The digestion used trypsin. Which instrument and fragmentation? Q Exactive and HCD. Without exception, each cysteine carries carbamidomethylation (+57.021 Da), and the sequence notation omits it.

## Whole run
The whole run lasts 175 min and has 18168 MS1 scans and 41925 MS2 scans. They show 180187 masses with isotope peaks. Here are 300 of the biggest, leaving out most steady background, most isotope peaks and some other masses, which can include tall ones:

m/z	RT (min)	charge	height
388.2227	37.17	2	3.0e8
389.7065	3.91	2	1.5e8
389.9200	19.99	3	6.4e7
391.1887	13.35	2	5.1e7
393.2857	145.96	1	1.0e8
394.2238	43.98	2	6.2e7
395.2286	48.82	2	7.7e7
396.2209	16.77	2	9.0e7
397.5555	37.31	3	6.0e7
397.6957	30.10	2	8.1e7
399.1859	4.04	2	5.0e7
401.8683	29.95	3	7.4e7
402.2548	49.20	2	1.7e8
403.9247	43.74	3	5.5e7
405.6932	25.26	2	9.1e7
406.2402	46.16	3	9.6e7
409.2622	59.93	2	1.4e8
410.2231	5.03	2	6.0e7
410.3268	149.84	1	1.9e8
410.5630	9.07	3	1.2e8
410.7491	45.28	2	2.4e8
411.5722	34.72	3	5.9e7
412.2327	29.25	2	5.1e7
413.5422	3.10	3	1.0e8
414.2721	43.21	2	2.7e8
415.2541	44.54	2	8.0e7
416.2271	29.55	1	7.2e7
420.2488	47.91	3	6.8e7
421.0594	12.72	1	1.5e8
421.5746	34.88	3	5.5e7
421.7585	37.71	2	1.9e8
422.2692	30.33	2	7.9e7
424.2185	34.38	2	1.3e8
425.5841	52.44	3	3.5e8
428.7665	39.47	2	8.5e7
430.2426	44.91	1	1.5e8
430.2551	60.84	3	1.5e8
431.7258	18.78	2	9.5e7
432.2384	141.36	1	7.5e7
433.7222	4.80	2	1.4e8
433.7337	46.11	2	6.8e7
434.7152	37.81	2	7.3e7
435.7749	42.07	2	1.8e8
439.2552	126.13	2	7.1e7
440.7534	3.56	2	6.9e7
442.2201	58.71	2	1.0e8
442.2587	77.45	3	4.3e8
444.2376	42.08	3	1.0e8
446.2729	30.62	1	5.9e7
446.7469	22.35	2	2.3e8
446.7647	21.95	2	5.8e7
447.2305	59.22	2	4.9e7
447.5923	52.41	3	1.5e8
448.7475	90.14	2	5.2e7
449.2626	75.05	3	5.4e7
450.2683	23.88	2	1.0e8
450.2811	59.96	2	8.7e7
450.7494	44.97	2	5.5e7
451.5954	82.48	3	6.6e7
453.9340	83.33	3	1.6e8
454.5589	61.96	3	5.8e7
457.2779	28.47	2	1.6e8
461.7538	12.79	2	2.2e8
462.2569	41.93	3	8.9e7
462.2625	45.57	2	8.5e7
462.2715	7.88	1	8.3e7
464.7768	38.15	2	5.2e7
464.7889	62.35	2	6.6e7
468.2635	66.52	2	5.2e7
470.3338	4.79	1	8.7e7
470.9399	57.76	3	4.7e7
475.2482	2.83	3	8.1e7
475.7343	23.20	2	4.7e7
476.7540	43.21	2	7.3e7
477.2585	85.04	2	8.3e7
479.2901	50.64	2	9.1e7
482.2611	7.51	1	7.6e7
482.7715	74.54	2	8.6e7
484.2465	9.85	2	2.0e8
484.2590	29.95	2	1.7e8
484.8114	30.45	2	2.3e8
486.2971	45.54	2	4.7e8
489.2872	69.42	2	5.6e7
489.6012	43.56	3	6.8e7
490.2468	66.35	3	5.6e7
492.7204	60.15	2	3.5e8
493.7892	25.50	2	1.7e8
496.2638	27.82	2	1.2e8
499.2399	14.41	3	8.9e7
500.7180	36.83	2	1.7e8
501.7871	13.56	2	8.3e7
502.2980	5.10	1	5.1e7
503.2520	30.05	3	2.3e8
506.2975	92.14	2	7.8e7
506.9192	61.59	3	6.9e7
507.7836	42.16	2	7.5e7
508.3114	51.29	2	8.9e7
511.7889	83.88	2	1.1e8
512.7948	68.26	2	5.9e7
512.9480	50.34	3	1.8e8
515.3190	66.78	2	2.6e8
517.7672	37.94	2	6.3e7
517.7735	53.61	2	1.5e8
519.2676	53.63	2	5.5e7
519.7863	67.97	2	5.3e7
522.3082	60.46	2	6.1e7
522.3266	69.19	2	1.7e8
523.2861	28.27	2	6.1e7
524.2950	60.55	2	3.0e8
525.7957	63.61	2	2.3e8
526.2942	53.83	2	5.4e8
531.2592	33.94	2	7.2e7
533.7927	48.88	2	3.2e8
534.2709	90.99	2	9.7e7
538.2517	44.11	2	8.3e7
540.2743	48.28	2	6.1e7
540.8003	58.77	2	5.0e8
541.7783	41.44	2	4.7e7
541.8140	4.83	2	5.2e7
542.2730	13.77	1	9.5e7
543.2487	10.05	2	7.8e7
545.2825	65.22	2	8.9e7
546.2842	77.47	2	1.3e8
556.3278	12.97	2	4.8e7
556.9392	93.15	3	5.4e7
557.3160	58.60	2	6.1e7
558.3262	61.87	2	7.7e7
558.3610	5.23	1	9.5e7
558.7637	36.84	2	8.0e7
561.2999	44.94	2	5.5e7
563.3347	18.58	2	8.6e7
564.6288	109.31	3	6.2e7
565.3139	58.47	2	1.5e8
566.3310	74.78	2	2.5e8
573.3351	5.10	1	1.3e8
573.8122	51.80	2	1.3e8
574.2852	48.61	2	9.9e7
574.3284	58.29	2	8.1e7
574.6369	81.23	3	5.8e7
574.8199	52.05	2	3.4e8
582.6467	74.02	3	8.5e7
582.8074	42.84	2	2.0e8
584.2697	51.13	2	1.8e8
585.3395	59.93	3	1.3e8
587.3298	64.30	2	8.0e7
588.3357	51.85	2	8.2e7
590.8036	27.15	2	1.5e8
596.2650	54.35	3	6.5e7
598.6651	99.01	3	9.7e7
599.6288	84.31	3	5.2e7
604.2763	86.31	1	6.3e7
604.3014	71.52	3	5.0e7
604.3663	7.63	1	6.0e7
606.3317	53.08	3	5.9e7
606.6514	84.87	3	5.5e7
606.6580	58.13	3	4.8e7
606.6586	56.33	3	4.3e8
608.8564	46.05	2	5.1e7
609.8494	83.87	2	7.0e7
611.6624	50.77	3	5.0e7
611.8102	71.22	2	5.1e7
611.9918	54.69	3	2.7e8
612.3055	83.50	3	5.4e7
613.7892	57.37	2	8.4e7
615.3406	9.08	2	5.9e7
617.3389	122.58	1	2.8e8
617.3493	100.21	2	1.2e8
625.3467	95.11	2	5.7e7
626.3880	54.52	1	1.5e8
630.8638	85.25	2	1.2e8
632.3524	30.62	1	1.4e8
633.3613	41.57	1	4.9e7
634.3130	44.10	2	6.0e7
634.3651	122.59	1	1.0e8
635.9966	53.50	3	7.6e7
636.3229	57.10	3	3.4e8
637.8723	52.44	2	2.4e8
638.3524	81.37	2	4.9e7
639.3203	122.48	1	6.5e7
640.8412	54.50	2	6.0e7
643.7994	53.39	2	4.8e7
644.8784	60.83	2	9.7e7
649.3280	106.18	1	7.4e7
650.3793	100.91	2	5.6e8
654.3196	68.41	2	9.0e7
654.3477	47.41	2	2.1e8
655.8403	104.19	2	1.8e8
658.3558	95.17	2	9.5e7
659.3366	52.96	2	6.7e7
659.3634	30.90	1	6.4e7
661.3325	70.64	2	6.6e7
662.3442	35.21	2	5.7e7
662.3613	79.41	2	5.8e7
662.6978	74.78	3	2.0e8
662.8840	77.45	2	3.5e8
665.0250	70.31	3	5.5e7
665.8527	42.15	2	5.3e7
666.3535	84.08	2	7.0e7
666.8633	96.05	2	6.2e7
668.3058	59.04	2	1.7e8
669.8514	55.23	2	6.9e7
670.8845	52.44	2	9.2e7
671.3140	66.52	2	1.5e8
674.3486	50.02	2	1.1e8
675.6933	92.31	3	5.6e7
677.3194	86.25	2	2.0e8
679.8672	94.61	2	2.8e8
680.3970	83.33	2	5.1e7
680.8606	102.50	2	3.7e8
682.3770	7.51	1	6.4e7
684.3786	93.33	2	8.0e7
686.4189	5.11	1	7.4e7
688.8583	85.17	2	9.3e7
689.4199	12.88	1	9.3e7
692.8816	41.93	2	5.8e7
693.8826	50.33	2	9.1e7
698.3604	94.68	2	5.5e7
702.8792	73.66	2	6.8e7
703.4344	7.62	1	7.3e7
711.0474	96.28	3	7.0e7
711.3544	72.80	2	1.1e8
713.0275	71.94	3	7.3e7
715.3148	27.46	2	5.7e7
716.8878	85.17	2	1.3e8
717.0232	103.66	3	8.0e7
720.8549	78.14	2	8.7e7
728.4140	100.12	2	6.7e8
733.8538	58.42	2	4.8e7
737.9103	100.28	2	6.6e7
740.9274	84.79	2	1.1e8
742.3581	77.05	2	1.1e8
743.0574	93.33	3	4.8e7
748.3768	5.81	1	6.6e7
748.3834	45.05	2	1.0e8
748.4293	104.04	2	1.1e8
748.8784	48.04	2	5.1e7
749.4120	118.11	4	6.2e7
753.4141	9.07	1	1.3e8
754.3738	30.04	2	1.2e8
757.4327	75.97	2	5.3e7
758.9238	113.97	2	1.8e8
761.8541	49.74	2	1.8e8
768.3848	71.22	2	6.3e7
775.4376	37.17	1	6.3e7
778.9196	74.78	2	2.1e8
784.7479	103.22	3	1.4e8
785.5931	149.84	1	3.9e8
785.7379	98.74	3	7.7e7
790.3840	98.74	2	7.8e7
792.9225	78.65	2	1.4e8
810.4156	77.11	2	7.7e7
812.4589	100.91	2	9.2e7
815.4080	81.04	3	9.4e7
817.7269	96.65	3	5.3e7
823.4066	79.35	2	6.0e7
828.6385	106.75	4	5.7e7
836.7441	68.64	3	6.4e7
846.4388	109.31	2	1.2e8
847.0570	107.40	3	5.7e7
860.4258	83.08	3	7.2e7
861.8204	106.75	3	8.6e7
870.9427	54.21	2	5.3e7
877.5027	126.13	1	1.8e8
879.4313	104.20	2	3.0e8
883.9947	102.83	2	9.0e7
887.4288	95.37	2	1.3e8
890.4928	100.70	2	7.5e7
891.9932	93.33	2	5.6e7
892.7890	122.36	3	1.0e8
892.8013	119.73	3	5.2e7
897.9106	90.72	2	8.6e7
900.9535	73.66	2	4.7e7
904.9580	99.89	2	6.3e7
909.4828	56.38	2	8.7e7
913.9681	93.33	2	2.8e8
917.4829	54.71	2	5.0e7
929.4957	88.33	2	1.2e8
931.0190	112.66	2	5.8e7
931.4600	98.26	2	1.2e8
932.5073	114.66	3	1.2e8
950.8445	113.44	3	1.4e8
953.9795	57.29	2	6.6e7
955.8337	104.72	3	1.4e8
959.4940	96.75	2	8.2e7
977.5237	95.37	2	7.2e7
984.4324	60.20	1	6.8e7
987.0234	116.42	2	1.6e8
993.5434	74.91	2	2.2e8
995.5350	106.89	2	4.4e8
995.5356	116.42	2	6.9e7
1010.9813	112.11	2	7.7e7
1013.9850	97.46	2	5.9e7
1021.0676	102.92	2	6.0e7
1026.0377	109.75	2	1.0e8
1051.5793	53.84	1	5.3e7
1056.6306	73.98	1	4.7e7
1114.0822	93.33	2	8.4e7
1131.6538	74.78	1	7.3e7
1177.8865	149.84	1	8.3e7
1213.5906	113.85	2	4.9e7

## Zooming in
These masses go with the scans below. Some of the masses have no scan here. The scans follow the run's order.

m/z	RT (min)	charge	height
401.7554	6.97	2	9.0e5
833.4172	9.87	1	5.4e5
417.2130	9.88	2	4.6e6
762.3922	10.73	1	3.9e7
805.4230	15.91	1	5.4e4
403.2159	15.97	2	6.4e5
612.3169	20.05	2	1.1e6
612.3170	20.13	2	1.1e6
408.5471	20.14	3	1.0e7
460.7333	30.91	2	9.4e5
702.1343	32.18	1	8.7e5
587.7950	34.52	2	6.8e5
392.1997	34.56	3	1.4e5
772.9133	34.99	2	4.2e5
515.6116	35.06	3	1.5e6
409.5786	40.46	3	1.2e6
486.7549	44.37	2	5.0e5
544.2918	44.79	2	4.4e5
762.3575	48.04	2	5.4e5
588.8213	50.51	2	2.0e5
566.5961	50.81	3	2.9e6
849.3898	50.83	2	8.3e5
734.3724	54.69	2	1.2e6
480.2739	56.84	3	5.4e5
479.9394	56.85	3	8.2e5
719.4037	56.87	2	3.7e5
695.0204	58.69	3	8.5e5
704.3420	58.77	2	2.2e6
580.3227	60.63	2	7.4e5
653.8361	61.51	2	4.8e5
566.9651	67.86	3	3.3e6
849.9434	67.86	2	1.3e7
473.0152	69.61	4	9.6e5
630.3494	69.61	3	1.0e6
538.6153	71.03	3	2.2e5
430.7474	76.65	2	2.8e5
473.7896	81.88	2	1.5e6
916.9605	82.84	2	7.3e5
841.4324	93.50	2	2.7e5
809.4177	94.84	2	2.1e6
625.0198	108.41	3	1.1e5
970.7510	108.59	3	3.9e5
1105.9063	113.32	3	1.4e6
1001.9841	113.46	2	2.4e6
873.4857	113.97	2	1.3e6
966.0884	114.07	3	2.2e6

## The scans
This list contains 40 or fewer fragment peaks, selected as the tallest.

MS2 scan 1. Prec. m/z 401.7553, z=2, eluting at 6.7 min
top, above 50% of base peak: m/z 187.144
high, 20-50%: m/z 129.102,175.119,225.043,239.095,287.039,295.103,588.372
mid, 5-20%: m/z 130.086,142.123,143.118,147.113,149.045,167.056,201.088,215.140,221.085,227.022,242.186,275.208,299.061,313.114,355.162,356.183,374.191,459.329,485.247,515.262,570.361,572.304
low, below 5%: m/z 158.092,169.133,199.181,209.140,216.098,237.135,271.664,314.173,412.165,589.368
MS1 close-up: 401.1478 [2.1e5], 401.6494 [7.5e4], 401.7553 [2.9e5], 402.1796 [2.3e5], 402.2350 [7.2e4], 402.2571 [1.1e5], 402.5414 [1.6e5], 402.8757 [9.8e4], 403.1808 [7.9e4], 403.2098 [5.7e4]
Best hit: TIEALKK - 0.90
Labelled peaks:
- y1-H2O, 129.102
- y1-NH3, 130.086
- y1, 147.113
- a2, 187.144
- b2, 215.140
- y2, 275.208
- int(IEA), 314.173
- y4, 459.329
- y5-H2O, 570.361
- y5, 588.372

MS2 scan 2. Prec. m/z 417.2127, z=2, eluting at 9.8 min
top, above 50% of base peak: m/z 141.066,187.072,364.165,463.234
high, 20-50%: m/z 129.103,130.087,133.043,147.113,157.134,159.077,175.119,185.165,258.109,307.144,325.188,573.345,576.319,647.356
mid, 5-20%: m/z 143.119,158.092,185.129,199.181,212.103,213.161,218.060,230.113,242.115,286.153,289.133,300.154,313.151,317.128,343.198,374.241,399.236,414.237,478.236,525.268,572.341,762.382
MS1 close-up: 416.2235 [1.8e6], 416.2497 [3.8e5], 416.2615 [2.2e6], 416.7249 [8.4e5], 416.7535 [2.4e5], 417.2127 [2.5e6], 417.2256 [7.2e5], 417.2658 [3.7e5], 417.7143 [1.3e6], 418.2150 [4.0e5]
Best hit: ADAIVGCK - 0.99
Labelled peaks:
- y1-H2O, 129.103
- y1-NH3, 130.087
- imm C(cam), 133.043
- y1, 147.113
- int(AI-CO), 157.134
- a2, 159.077
- int(AI), 185.129
- int(IV-CO), 185.165
- b2, 187.072
- int(IV), 213.161
- int(GC), 218.060
- a3, 230.113
- b3, 258.109
- y2-H2O, 289.133
- int(DAI), 300.154
- y2, 307.144
- int(VGC), 317.128
- y3, 364.165
- y4, 463.234
- y5, 576.319
- y6, 647.356
- y7, 762.382

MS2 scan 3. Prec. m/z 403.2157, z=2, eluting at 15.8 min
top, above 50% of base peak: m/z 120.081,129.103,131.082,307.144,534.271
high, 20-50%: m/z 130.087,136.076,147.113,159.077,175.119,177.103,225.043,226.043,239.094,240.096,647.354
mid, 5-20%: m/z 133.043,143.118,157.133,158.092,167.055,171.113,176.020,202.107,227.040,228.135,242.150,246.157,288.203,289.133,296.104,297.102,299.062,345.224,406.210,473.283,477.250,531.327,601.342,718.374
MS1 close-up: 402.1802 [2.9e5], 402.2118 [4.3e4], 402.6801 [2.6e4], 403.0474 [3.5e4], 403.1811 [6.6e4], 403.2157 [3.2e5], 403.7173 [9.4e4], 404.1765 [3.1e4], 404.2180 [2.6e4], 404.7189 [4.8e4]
Best hit: SALGAVCK - 0.98
Labelled peaks:
- y1-H2O, 129.103
- y1-NH3, 130.087
- a2, 131.082
- imm C(cam), 133.043
- int(LG-CO), 143.118
- y1, 147.113
- b2, 159.077
- int(LG), 171.113
- int(GAV), 228.135
- int(ALG), 242.150
- y2-H2O, 289.133
- y2, 307.144
- y3, 406.210
- y4, 477.250
- y5, 534.271
- y6, 647.354

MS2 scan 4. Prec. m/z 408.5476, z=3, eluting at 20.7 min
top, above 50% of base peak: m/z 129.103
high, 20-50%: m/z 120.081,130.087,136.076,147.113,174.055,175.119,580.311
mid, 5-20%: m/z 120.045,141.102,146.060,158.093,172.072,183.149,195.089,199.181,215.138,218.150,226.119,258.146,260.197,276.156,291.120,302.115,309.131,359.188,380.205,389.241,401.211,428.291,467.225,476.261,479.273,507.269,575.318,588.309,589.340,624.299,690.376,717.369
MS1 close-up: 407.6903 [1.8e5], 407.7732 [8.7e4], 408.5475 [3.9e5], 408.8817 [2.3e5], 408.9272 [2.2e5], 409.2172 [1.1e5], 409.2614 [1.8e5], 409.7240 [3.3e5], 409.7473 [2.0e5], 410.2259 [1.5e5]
Best hit: HGNVVHLYER - 0.99
Labelled peaks:
- imm Y, 136.076
- y1-NH3, 158.093
- y1, 175.119
- b2, 195.089
- b3-H2O, 291.120
- b3, 309.131
- y5++, 359.188
- y3, 467.225
- a5, 479.273
- b5, 507.269
- y4, 580.311
- y5, 717.369

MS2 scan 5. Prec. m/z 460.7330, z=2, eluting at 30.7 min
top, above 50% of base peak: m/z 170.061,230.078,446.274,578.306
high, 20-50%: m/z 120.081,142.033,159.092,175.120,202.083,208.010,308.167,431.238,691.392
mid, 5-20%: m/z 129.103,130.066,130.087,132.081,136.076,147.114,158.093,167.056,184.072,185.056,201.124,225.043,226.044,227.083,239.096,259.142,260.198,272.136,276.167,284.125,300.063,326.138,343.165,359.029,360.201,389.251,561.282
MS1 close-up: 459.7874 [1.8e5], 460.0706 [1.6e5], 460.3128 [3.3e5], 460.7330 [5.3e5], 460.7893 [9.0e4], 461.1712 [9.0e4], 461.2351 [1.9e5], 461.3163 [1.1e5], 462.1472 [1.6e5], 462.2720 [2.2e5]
Best hit: NDIFAANR - 0.99
Labelled peaks:
- imm F, 120.081
- y1-NH3, 158.093
- y1, 175.120
- a2, 202.083
- b2, 230.078
- y2-NH3, 272.136
- b3-NH3, 326.138
- b3, 343.165
- y3, 360.201
- y4, 431.238
- y5-NH3, 561.282
- y5, 578.306
- y6, 691.392

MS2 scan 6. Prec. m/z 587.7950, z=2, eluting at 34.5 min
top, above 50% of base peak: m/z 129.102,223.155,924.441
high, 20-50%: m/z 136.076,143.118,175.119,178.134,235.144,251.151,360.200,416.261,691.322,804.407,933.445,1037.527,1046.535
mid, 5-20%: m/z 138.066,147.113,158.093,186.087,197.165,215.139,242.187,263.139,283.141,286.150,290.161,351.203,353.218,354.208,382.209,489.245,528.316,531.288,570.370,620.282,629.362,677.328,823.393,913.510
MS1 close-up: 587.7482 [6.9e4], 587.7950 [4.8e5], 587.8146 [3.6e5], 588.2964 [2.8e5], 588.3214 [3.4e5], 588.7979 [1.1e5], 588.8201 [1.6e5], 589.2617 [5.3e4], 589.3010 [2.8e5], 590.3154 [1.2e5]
Best hit: HITYEDLQR - 0.99
Labelled peaks:
- imm Y, 136.076
- y1-NH3, 158.093
- y1, 175.119
- int(IT), 215.139
- a2, 223.155
- b2, 251.151
- y2-NH3, 286.150
- y3, 416.261
- y4, 531.288
- y6, 823.393
- y7, 924.441
- y8, 1037.527

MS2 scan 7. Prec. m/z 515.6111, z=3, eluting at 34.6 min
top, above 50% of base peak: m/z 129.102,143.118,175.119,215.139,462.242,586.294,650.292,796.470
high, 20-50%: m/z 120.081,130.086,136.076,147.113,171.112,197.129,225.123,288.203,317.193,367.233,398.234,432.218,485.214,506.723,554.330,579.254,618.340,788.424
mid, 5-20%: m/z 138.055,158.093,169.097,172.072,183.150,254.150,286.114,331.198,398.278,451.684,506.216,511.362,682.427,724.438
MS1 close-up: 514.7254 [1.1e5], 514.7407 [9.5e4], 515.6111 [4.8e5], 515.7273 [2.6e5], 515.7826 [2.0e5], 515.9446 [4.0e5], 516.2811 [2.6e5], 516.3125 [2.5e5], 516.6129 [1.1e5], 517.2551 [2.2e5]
Best hit: KVAVIGGGNVAM(ox)DAAR - 0.99
Labelled peaks:
- y1-NH3, 158.093
- int(GGG), 172.072
- y1, 175.119
- int(GGGN), 286.114
- y3, 317.193
- b4, 398.278
- y4, 432.218
- b5, 511.362
- y5, 579.254
- y6-CH4SO, 586.294
- y6, 650.292
- b8, 682.427
- b9, 796.470

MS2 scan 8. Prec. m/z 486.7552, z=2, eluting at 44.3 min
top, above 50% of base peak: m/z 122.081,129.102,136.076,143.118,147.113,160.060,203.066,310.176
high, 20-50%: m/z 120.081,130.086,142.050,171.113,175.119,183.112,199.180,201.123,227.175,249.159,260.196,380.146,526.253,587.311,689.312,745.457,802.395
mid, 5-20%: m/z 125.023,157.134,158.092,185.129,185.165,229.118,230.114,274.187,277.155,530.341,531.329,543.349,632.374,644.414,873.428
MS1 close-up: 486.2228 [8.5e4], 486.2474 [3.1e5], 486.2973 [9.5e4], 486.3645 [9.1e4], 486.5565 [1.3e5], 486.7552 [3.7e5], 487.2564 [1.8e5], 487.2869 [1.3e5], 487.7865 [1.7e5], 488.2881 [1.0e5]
Best hit: VALYTDYK - 0.99
Labelled peaks:
- y1-H2O, 129.102
- y1-NH3, 130.086
- imm Y, 136.076
- a2, 143.118
- y1, 147.113
- b2, 171.113
- y2, 310.176
- int(YTD), 380.146
- y4, 526.253
- y5, 689.312
- y6, 802.395
- y7, 873.428

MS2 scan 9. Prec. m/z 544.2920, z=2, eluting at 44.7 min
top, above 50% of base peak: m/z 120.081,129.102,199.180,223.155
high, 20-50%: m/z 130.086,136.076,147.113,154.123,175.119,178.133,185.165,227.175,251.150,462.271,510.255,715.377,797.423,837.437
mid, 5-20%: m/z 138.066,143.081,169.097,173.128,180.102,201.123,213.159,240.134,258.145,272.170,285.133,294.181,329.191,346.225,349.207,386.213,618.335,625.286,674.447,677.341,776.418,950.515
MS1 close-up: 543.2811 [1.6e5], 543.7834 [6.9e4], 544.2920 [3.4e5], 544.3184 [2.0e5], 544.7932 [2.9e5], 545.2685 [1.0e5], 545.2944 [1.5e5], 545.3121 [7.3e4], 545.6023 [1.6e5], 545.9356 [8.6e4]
Best hit: HILVDSFEK - 0.99
Labelled peaks:
- imm F, 120.081
- y1-H2O, 129.102
- y1-NH3, 130.086
- y1, 147.113
- a2, 223.155
- b2, 251.150
- y2-H2O, 258.145
- b3-H2O, 346.225
- y4, 510.255
- y5, 625.286
- y7, 837.437
- y8, 950.515

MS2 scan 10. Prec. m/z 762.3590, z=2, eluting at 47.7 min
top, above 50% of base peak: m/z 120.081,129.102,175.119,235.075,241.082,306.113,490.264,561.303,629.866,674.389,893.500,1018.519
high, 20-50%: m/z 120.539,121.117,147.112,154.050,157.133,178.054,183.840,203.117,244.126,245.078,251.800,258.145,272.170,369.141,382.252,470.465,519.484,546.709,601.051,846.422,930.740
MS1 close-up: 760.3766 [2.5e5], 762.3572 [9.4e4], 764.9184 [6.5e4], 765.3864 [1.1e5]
Best hit: none found

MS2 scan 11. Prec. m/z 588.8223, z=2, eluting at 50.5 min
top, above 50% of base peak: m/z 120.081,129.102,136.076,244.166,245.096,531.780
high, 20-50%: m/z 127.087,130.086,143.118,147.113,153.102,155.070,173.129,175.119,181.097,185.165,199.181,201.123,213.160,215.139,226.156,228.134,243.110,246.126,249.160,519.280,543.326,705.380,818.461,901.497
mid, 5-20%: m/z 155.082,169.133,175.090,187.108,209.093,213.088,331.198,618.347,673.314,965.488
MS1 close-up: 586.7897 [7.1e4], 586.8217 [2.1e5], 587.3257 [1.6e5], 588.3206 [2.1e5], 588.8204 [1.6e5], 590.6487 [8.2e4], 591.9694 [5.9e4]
Best hit: IPM(ox)ISVSTSPK at M+1 - 0.99
Labelled peaks:
- y1-H2O, 129.102
- y1-NH3, 130.086
- y1, 147.113
- y2-H2O, 226.156
- y2, 244.166
- y3, 331.198
- y5, 519.280
- y10++, 531.780
- y6, 618.347
- y7, 705.380
- y8, 818.461
- y9-CH4SO, 901.497

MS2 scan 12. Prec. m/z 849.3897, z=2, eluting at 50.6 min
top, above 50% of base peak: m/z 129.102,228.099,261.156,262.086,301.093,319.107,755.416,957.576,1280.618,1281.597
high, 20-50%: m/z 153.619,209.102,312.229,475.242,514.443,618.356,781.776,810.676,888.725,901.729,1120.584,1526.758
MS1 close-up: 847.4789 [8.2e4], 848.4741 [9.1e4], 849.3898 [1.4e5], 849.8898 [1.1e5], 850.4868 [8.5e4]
Best hit: TCGVCTYTHALASTR - 0.90
Labelled peaks:
- b2, 262.086
- b3-H2O, 301.093
- b3, 319.107
- y6, 618.356
- y7, 755.416
- y10, 1120.584
- y11, 1280.618

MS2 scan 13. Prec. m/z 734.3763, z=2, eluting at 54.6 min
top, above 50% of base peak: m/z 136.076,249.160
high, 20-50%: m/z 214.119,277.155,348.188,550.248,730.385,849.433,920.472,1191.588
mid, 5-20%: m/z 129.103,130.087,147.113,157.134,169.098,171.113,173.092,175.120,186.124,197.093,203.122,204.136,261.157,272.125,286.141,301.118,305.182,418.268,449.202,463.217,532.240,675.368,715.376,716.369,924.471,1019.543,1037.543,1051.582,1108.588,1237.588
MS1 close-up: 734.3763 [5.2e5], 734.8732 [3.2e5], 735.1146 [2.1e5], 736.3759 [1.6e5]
Best hit: YLGDVASSEQIGTK - 0.90
Labelled peaks:
- y1-H2O, 129.103
- y1-NH3, 130.087
- imm Y, 136.076
- y1, 147.113
- int(LG), 171.113
- a2, 249.160
- int(GDV), 272.125
- b2, 277.155
- int(LGD), 286.141
- y3, 305.182
- y4, 418.268
- b4, 449.202
- y6, 675.368
- y8, 849.433
- y9, 920.472
- y10, 1019.543
- y12, 1191.588

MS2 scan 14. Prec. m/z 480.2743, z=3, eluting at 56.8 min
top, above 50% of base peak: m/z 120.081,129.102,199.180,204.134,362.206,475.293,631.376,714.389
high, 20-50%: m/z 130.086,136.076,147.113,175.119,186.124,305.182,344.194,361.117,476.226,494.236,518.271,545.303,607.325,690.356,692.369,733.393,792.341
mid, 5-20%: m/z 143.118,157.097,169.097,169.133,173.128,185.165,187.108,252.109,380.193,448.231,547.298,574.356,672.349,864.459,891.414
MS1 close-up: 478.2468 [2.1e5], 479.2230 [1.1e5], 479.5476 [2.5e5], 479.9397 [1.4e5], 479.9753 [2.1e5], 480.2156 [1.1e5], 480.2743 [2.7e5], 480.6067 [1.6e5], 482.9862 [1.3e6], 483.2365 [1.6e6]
Best hit: ELHNLTVGVIGTGK at M+1 - 0.99
Labelled peaks:
- y1-H2O, 129.102
- y1-NH3, 130.086
- y1, 147.113
- int(VG), 157.097
- y2-H2O, 186.124
- y2-NH3, 187.108
- y2, 204.134
- int(HN), 252.109
- y3, 305.182
- y4-H2O, 344.194
- y4, 362.206
- b3, 380.193
- y5, 475.293
- b4-H2O, 476.226
- b4, 494.236
- y6, 574.356
- b5, 607.325
- y7, 631.376
- b6-H2O, 690.356
- b8, 864.459

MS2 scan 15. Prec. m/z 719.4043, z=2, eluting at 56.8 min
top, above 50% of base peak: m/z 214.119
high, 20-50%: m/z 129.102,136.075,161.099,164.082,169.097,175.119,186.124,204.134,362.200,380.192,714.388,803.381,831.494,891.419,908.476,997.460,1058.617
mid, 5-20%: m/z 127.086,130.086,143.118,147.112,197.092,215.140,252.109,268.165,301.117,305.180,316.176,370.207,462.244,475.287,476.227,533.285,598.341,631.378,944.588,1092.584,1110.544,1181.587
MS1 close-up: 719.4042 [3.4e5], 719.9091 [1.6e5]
Best hit: ELHNLTVGVIGTGK - 0.99
Labelled peaks:
- y1-H2O, 129.102
- y1-NH3, 130.086
- y1, 147.112
- y2-H2O, 186.124
- y2, 204.134
- a2, 215.140
- y3, 305.180
- y4, 362.200
- b3, 380.192
- y5, 475.287
- b4-H2O, 476.227
- y12++, 598.341
- y7, 631.378
- y9, 831.494
- y11, 1058.617

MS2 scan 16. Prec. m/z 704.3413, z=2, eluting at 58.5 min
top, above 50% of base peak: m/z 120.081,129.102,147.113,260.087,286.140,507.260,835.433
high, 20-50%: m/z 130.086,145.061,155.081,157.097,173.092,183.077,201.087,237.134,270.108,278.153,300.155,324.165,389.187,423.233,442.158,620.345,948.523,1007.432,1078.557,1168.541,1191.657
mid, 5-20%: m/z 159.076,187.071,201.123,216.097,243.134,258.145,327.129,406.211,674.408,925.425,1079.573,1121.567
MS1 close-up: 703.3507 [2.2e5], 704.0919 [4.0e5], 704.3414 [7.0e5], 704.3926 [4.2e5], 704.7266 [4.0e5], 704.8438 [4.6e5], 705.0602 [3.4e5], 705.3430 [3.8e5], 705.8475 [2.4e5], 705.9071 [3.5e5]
Best hit: EASGDISQITQMK - 0.75; something unlisted - 0.25
Labelled peaks:
- y1-H2O, 129.102
- y1-NH3, 130.086
- int(SG), 145.061
- y1, 147.113
- int(AS), 159.076
- a2, 173.092
- b2-H2O, 183.077
- b2, 201.087
- int(IS), 201.123
- int(SQ), 216.097
- int(SGD), 260.087
- b3-H2O, 270.108
- y2, 278.153
- int(GDI), 286.140
- b4-H2O, 327.129
- y3-NH3, 389.187
- y3, 406.211
- b5-H2O, 442.158
- y4, 507.260
- y5, 620.345
- y7, 835.433
- y8, 948.523

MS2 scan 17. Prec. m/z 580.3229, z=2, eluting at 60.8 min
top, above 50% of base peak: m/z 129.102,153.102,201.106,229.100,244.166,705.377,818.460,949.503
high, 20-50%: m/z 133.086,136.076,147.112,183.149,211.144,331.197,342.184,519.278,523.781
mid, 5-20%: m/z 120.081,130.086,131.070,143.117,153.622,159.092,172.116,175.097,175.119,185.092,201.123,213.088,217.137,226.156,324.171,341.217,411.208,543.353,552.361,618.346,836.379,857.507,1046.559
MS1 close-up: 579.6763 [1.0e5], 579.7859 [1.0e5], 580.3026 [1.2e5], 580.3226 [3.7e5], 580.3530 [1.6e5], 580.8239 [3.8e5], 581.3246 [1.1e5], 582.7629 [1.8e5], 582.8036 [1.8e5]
Best hit: IPMISVSTSPK - 0.99
Labelled peaks:
- y1-H2O, 129.102
- y1-NH3, 130.086
- y1, 147.112
- a2, 183.149
- int(SP), 185.092
- int(PM-CO), 201.106
- int(IS), 201.123
- b2, 211.144
- y2-H2O, 226.156
- int(PM), 229.100
- y2, 244.166
- b3-H2O, 324.171
- y3, 331.197
- b3, 342.184
- y5, 519.278
- y10++, 523.781
- y6, 618.346
- y7, 705.377
- y8, 818.460
- y9, 949.503
- y10, 1046.559

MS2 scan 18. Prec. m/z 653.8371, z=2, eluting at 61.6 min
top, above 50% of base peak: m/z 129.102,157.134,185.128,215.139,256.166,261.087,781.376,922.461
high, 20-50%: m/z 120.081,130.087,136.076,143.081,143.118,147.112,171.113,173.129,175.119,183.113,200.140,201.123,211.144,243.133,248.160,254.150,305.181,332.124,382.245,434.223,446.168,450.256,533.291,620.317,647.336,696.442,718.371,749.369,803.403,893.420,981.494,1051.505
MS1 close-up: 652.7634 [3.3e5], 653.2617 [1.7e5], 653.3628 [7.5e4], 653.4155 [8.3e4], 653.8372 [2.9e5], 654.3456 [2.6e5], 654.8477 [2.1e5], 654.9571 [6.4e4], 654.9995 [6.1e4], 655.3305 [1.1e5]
Best hit: AALEGFANVEGTK - 0.99
Labelled peaks:
- imm F, 120.081
- y1-H2O, 129.102
- y1-NH3, 130.087
- b2, 143.081
- y1, 147.112
- y2, 248.160
- b3, 256.166
- y3, 305.181
- y4, 434.223
- y5, 533.291
- y6, 647.336
- y7, 718.371
- y9, 922.461
- y10, 1051.505

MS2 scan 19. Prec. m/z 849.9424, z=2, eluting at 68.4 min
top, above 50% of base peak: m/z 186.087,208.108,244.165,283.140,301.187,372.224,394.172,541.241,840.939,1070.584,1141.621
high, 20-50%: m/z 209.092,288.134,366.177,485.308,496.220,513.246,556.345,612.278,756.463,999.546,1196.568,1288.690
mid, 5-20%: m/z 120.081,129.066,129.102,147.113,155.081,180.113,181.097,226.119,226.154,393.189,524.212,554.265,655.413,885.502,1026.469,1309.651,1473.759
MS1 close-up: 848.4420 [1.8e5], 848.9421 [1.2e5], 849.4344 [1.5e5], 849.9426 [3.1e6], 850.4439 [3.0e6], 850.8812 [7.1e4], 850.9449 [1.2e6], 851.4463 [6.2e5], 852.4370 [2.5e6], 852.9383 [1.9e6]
Best hit: QPGQFAANETVAIAGPK - 0.99
Labelled peaks:
- imm F, 120.081
- int(AG), 129.066
- y1-H2O, 129.102
- y1, 147.113
- int(PG), 155.081
- int(GQ), 186.087
- b2-H2O, 208.108
- b2-NH3, 209.092
- b2, 226.119
- y2-H2O, 226.154
- y2, 244.165
- b3, 283.140
- y3, 301.187
- y4, 372.224
- b4-H2O, 393.189
- b4-NH3, 394.172
- y5, 485.308
- b5-NH3, 541.241
- y6, 556.345
- b6-NH3, 612.278
- y7, 655.413
- y8, 756.463
- precursor-H2O++, 840.939
- y9, 885.502
- y10, 999.546
- b10-H2O, 1026.469
- y11, 1070.584
- y12, 1141.621
- b12-H2O, 1196.568
- y13, 1288.690
- b13-H2O, 1309.651
- y15, 1473.759

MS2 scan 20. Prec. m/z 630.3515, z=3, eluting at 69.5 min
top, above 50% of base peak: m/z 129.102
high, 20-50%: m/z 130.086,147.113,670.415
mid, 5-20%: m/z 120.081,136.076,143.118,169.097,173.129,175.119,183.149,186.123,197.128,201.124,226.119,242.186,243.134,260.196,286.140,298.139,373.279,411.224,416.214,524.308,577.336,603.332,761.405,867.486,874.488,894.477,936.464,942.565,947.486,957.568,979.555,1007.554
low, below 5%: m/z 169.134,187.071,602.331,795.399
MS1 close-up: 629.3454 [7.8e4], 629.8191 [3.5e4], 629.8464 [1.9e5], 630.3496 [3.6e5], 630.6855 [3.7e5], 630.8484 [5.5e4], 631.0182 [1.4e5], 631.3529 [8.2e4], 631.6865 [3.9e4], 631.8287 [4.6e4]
Best hit: VGIKDTFGESGKPAELLK - 0.90
Labelled peaks:
- imm F, 120.081
- a2, 129.102
- y1-NH3, 130.086
- y1, 147.113
- int(PA), 169.097
- int(GK), 186.123
- int(GE), 187.071
- a3, 242.186
- int(EL), 243.134
- y2, 260.196
- int(PAE), 298.139
- y3, 373.279
- int(PAEL), 411.224
- int(PAELL), 524.308
- y6, 670.415
- b7, 761.405
- y9, 942.565
- b9, 947.486

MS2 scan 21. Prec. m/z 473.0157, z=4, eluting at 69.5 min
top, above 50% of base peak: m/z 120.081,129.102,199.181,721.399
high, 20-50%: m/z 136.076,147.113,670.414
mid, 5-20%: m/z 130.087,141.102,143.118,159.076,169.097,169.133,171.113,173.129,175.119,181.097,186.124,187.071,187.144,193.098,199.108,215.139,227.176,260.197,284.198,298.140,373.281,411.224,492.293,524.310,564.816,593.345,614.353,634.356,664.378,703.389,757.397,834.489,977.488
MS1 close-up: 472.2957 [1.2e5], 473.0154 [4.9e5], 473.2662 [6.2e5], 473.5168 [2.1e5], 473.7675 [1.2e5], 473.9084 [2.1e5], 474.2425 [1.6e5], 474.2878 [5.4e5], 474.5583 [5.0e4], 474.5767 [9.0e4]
Same neutral mass as scan 20, in a different charge state and at about the same time. The peaks in common include that scan's y1, y2, y3 and y6.
Best hit: VGIKDTFGESGKPAELLK - 0.90
Labelled peaks:
- imm F, 120.081
- a2, 129.102
- y1-NH3, 130.087
- int(PA-CO), 141.102
- int(GI-CO), 143.118
- y1, 147.113
- int(GE-CO), 159.076
- int(PA), 169.097
- int(GI), 171.113
- int(GK), 186.124
- int(GE), 187.071
- y3++, 187.144
- int(LL-CO), 199.181
- int(LL), 227.176
- y2, 260.197
- int(PAE), 298.140
- y3, 373.281
- int(PAEL), 411.224
- int(PAELL), 524.310
- y11++, 564.816
- b6, 614.353
- y6, 670.414

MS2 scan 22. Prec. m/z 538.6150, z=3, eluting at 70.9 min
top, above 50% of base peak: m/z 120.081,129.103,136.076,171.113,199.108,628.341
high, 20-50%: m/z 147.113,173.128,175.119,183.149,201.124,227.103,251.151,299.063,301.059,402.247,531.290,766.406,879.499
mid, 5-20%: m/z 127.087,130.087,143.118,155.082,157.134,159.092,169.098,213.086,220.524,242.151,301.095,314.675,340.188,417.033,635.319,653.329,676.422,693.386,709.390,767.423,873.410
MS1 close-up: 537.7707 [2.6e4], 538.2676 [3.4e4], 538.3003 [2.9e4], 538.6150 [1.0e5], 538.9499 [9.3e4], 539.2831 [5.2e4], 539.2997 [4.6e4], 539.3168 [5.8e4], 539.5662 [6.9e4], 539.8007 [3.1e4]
Best hit: LHESSVYGLPELNR - 0.99
Labelled peaks:
- imm Y, 136.076
- y1, 175.119
- b2, 251.151
- y5++, 314.675
- int(LPE), 340.188
- y3, 402.247
- y4, 531.290
- y5, 628.341
- b6-H2O, 635.319
- b6, 653.329
- b8, 873.410

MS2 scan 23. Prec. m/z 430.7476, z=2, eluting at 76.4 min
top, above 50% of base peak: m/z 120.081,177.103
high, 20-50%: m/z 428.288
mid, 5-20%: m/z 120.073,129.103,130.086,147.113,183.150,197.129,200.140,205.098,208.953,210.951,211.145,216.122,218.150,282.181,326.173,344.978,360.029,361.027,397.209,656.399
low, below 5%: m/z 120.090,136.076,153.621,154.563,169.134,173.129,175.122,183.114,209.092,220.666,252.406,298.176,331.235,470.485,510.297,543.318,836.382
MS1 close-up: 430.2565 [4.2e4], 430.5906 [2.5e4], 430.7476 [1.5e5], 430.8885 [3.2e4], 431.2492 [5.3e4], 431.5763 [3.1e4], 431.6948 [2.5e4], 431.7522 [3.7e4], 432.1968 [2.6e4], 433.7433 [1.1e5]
Best hit: GFLDPLAK - 0.99
Labelled peaks:
- imm F, 120.081
- y1-H2O, 129.103
- y1-NH3, 130.086
- y1, 147.113
- a2, 177.103
- int(PL-CO), 183.150
- y2-H2O, 200.140
- b2, 205.098
- int(PL), 211.145
- y2, 218.150
- int(PLA), 282.181
- int(LDP), 326.173
- y3, 331.235
- int(DPLA), 397.209
- y4, 428.288
- y5, 543.318
- y6, 656.399

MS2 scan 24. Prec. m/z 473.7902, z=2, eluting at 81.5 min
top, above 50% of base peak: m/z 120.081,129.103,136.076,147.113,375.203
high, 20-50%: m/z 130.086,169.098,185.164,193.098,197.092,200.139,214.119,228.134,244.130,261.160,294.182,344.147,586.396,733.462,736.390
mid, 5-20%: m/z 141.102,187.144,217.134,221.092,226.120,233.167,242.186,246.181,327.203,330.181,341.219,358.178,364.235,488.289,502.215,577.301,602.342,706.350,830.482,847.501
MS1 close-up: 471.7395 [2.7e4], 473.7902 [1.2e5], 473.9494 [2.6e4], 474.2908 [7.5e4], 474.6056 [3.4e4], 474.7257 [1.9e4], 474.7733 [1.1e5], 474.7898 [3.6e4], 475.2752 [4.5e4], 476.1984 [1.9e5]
Best hit: VNFINLVK - 0.90
Labelled peaks:
- imm F, 120.081
- y1-H2O, 129.103
- y1-NH3, 130.086
- y1, 147.113
- b2-NH3, 197.092
- b2, 214.119
- y2, 246.181
- int(NLV), 327.203
- int(INL), 341.219
- int(NFI), 375.203
- int(FINL), 488.289
- y5, 586.396
- y6, 733.462
- y7-NH3, 830.482
- y7, 847.501

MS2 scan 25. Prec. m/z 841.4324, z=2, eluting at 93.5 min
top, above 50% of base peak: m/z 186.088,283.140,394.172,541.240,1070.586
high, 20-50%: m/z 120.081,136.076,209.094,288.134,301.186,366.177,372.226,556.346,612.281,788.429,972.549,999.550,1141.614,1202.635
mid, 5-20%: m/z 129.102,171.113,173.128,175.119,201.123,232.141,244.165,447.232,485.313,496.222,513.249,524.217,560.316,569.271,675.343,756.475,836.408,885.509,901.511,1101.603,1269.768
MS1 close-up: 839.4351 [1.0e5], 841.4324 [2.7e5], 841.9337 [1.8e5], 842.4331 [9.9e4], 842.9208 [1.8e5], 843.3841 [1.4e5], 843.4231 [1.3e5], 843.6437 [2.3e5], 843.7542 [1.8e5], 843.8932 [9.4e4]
Against scan 19, this peptide measures about 17.02 Da lighter. Shared peaks include scan 19's y4, y5, y6, y8, y9, y10, y11 and y12. Moved by the same mass: that scan's b2 to 209.094.
Best hit: (pyro)-QPGQFAANETVAIAGPK - 0.99
Labelled peaks:
- imm F, 120.081
- y1-H2O, 129.102
- int(VA), 171.113
- int(TV-CO), 173.128
- int(GQ), 186.088
- int(TV), 201.123
- b2, 209.094
- y2, 244.165
- int(PGQ), 283.140
- y3, 301.186
- a4, 366.177
- y4, 372.226
- b4, 394.172
- y5, 485.313
- a5, 513.249
- b5-NH3, 524.217
- b5, 541.240
- y6, 556.346
- b6, 612.281
- y8, 756.475
- y9, 885.509
- y10, 999.550
- y11, 1070.586
- y12, 1141.614

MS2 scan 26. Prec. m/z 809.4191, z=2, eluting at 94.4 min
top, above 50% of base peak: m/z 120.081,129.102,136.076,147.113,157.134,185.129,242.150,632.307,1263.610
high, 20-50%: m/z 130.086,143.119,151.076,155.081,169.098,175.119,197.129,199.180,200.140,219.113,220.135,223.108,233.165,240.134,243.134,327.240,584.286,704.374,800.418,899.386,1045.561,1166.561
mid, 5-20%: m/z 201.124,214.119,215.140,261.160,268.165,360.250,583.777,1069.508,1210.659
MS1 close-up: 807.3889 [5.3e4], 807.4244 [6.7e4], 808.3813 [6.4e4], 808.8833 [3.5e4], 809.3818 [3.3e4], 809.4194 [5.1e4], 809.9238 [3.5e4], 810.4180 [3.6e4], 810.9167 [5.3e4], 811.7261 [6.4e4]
Best hit: ALGLPPGIAACSFSEK - 0.90
Labelled peaks:
- imm F, 120.081
- y1-H2O, 129.102
- y1-NH3, 130.086
- y1, 147.113
- int(PG), 155.081
- a2, 157.134
- b2, 185.129
- b3, 242.150
- int(GLP), 268.165
- y11++, 583.777
- y12++, 632.307
- precursor-H2O++, 800.418
- y8, 899.386
- y10, 1069.508
- y11, 1166.561
- y12, 1263.610

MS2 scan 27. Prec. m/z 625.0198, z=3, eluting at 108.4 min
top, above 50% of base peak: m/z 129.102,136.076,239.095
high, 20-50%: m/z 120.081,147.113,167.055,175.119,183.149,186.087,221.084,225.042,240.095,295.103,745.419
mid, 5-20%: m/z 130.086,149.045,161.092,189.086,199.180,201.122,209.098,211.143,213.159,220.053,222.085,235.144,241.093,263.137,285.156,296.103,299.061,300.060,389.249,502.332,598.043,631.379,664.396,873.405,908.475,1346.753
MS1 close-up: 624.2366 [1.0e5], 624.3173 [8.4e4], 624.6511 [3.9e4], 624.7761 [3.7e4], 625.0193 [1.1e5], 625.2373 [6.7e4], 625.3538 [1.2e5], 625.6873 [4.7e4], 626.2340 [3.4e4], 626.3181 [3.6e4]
Best hit: TSPIKPLDIYNELLTR - 0.99
Labelled peaks:
- imm Y, 136.076
- a2, 161.092
- y1, 175.119
- b2, 189.086
- y3, 389.249
- y4, 502.332
- y5, 631.379
- y6, 745.419
- y7, 908.475

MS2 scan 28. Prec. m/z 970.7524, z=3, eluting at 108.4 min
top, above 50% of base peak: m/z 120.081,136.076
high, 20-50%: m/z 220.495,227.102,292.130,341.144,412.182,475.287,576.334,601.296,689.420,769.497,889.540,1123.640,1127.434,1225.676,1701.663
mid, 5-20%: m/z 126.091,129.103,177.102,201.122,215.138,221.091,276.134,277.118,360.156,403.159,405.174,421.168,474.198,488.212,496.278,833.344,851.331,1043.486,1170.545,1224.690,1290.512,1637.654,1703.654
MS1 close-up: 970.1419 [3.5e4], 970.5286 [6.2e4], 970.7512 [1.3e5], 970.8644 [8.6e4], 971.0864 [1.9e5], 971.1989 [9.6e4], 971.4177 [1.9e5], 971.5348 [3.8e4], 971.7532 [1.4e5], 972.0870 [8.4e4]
Best hit: AGFETLVEAGYAPENAYFECMHEM(ox)K - 0.45; AGFETLVEAGYAPENAYFECM(ox)HEMK - 0.45
The site of the modification is ambiguous.
Labelled peaks (top candidate):
- imm F, 120.081
- y1-H2O, 129.103
- imm Y, 136.076
- b3, 276.134
- y2-NH3, 277.118
- int(AGY), 292.130
- int(PEN), 341.144
- b4, 405.174
- int(APEN), 412.182
- b5-H2O, 488.212
- b6-H2O, 601.296
- y6, 851.331
- y8, 1127.434
- y9, 1290.512
- y13, 1701.663

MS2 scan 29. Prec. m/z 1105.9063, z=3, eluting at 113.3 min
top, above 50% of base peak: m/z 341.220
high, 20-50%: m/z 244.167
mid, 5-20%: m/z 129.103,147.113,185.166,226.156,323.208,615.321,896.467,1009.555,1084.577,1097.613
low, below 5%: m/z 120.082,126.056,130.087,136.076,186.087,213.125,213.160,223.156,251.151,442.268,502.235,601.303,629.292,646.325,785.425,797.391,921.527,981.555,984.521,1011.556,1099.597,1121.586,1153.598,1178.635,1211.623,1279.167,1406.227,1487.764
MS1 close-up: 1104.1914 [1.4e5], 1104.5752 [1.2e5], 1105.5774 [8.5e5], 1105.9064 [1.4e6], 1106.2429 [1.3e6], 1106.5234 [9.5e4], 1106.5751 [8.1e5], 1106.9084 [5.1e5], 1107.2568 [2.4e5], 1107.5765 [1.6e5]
Best hit: VLGDNFIHISDM(ox)DYIVESSRPILELTPPK at M+1 - 0.90
Labelled peaks:
- imm F, 120.082
- y1-H2O, 129.103
- y1-NH3, 130.087
- imm Y, 136.076
- y1, 147.113
- a2, 185.166
- y4-NH3++, 213.125
- b2, 213.160
- int(IH-CO), 223.156
- y2-H2O, 226.156
- y2, 244.167
- int(IH), 251.151
- y3-H2O, 323.208
- y3, 341.220
- y4, 442.268
- b6-NH3, 629.292
- b6, 646.325
- b8, 896.467
- y16++, 921.527
- a9, 981.555
- b9, 1009.555
- y20-CH4SO++, 1121.586
- y20++, 1153.598
- b26++, 1487.764

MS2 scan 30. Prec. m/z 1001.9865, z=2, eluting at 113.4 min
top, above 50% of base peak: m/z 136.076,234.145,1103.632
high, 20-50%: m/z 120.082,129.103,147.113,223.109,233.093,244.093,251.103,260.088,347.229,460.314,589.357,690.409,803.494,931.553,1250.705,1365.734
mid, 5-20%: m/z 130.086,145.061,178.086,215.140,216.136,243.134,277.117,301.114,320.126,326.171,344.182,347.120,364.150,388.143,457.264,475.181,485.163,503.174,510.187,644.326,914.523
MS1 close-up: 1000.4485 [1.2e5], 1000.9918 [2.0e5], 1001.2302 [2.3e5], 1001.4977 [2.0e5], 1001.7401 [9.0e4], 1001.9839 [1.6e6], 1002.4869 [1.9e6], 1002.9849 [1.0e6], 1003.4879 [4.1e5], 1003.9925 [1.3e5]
Best hit: YSSGDQDFTAQLTELISK - 0.99
Labelled peaks:
- imm F, 120.082
- y1-H2O, 129.103
- y1-NH3, 130.086
- imm Y, 136.076
- int(SG), 145.061
- y1, 147.113
- int(LT), 215.140
- y2-H2O, 216.136
- a2, 223.109
- b2-H2O, 233.093
- y2, 234.145
- int(EL), 243.134
- int(DQ), 244.093
- b2, 251.103
- int(SGD), 260.088
- int(GDQ), 301.114
- b3-H2O, 320.126
- int(LTE-H2O), 326.171
- int(LTE), 344.182
- int(SSGD), 347.120
- y3, 347.229
- int(DFT), 364.150
- int(LTEL), 457.264
- y4, 460.314
- b5, 510.187
- y5, 589.357
- y6, 690.409
- y7, 803.494
- y8-NH3, 914.523
- y8, 931.553
- y10, 1103.632
- y11, 1250.705
- y12, 1365.734

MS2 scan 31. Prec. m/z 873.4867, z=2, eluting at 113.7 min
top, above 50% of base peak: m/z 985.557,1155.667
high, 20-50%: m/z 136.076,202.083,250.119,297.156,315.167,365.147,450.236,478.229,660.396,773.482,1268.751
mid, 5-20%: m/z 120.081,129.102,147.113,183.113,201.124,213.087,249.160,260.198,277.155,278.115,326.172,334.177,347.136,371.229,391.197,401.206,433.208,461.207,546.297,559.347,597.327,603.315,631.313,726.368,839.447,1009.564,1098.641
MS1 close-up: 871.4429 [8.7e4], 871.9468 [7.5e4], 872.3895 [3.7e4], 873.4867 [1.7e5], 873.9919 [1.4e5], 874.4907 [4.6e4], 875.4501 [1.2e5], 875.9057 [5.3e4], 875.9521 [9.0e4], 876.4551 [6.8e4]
Best hit: ISNYIGLPDITGLELK - 0.99
Labelled peaks:
- y1-H2O, 129.102
- imm Y, 136.076
- y1, 147.113
- b2-H2O, 183.113
- b2, 201.124
- int(SN), 202.083
- int(PD), 213.087
- int(YI-CO), 249.160
- int(NY-CO), 250.119
- y2, 260.198
- int(YI), 277.155
- int(NY), 278.115
- b3-H2O, 297.156
- b3, 315.167
- int(LPD), 326.172
- int(YIG), 334.177
- int(SNY-H2O), 347.136
- int(SNY), 365.147
- y3-H2O, 371.229
- int(NYI), 391.197
- int(TGLE), 401.206
- a4, 450.236
- b4-NH3, 461.207
- b4, 478.229
- y5, 559.347
- int(PDITGL), 597.327
- b6-NH3, 631.313
- y6, 660.396
- y7, 773.482
- y9, 985.557
- y10, 1098.641
- y11, 1155.667
- y12, 1268.751

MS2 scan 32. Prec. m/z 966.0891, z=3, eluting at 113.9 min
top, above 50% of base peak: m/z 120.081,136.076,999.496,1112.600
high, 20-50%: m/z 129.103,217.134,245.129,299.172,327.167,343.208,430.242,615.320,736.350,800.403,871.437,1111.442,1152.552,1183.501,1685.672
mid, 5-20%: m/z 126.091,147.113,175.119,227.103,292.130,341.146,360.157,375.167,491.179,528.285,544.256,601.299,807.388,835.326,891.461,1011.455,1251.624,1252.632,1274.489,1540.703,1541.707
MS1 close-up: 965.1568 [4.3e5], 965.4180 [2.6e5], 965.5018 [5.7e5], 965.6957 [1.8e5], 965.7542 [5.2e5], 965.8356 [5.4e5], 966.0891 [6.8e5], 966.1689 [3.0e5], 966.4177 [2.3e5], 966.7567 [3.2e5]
Best hit: AGFETLVEAGYAPENAYFECMHEMK at M+2 - 0.90
Labelled peaks:
- imm F, 120.081
- y1-H2O, 129.103
- imm Y, 136.076
- y1, 147.113
- int(AGY), 292.130
- int(PEN), 341.146
- y4, 544.256
- b6-H2O, 601.299
- y6, 835.326
- y8, 1111.442
- y9, 1274.489
- y13, 1685.672

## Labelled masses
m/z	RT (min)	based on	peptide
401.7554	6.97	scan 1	TIEALKK
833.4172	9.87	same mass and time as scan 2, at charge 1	ADAIVGCK
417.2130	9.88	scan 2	ADAIVGCK
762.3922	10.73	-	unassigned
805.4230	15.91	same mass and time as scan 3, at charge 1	SALGAVCK
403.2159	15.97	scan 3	SALGAVCK
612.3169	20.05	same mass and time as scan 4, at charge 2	HGNVVHLYER
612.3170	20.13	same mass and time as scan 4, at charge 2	HGNVVHLYER
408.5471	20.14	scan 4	HGNVVHLYER
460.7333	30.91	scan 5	NDIFAANR
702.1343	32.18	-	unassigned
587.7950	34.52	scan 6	HITYEDLQR
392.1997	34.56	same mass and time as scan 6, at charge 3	HITYEDLQR
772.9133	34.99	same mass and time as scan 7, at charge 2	KVAVIGGGNVAM(ox)DAAR
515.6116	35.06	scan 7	KVAVIGGGNVAM(ox)DAAR
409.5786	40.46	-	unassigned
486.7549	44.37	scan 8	VALYTDYK
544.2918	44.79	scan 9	HILVDSFEK
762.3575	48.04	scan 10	unassigned
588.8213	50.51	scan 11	IPM(ox)ISVSTSPK at M+1
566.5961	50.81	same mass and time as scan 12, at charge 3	TCGVCTYTHALASTR
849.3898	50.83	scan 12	TCGVCTYTHALASTR
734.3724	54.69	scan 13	YLGDVASSEQIGTK
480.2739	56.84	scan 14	ELHNLTVGVIGTGK at M+1
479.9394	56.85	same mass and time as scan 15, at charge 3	ELHNLTVGVIGTGK
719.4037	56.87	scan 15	ELHNLTVGVIGTGK
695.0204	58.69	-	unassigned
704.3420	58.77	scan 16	EASGDISQITQMK (uncertain)
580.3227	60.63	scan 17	IPMISVSTSPK
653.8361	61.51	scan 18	AALEGFANVEGTK
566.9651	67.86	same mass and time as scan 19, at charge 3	QPGQFAANETVAIAGPK
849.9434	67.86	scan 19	QPGQFAANETVAIAGPK
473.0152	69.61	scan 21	VGIKDTFGESGKPAELLK
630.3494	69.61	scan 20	VGIKDTFGESGKPAELLK
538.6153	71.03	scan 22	LHESSVYGLPELNR
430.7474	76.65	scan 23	GFLDPLAK
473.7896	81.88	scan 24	VNFINLVK
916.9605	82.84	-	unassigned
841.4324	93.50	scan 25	(pyro)-QPGQFAANETVAIAGPK
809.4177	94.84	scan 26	ALGLPPGIAACSFSEK
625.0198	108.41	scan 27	TSPIKPLDIYNELLTR
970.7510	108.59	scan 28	AGFETLVEAGYAPENAYFECMHEM(ox)K (site uncertain)
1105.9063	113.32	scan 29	VLGDNFIHISDM(ox)DYIVESSRPILELTPPK at M+1
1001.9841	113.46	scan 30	YSSGDQDFTAQLTELISK
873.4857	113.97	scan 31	ISNYIGLPDITGLELK
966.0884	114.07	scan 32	AGFETLVEAGYAPENAYFECMHEMK at M+2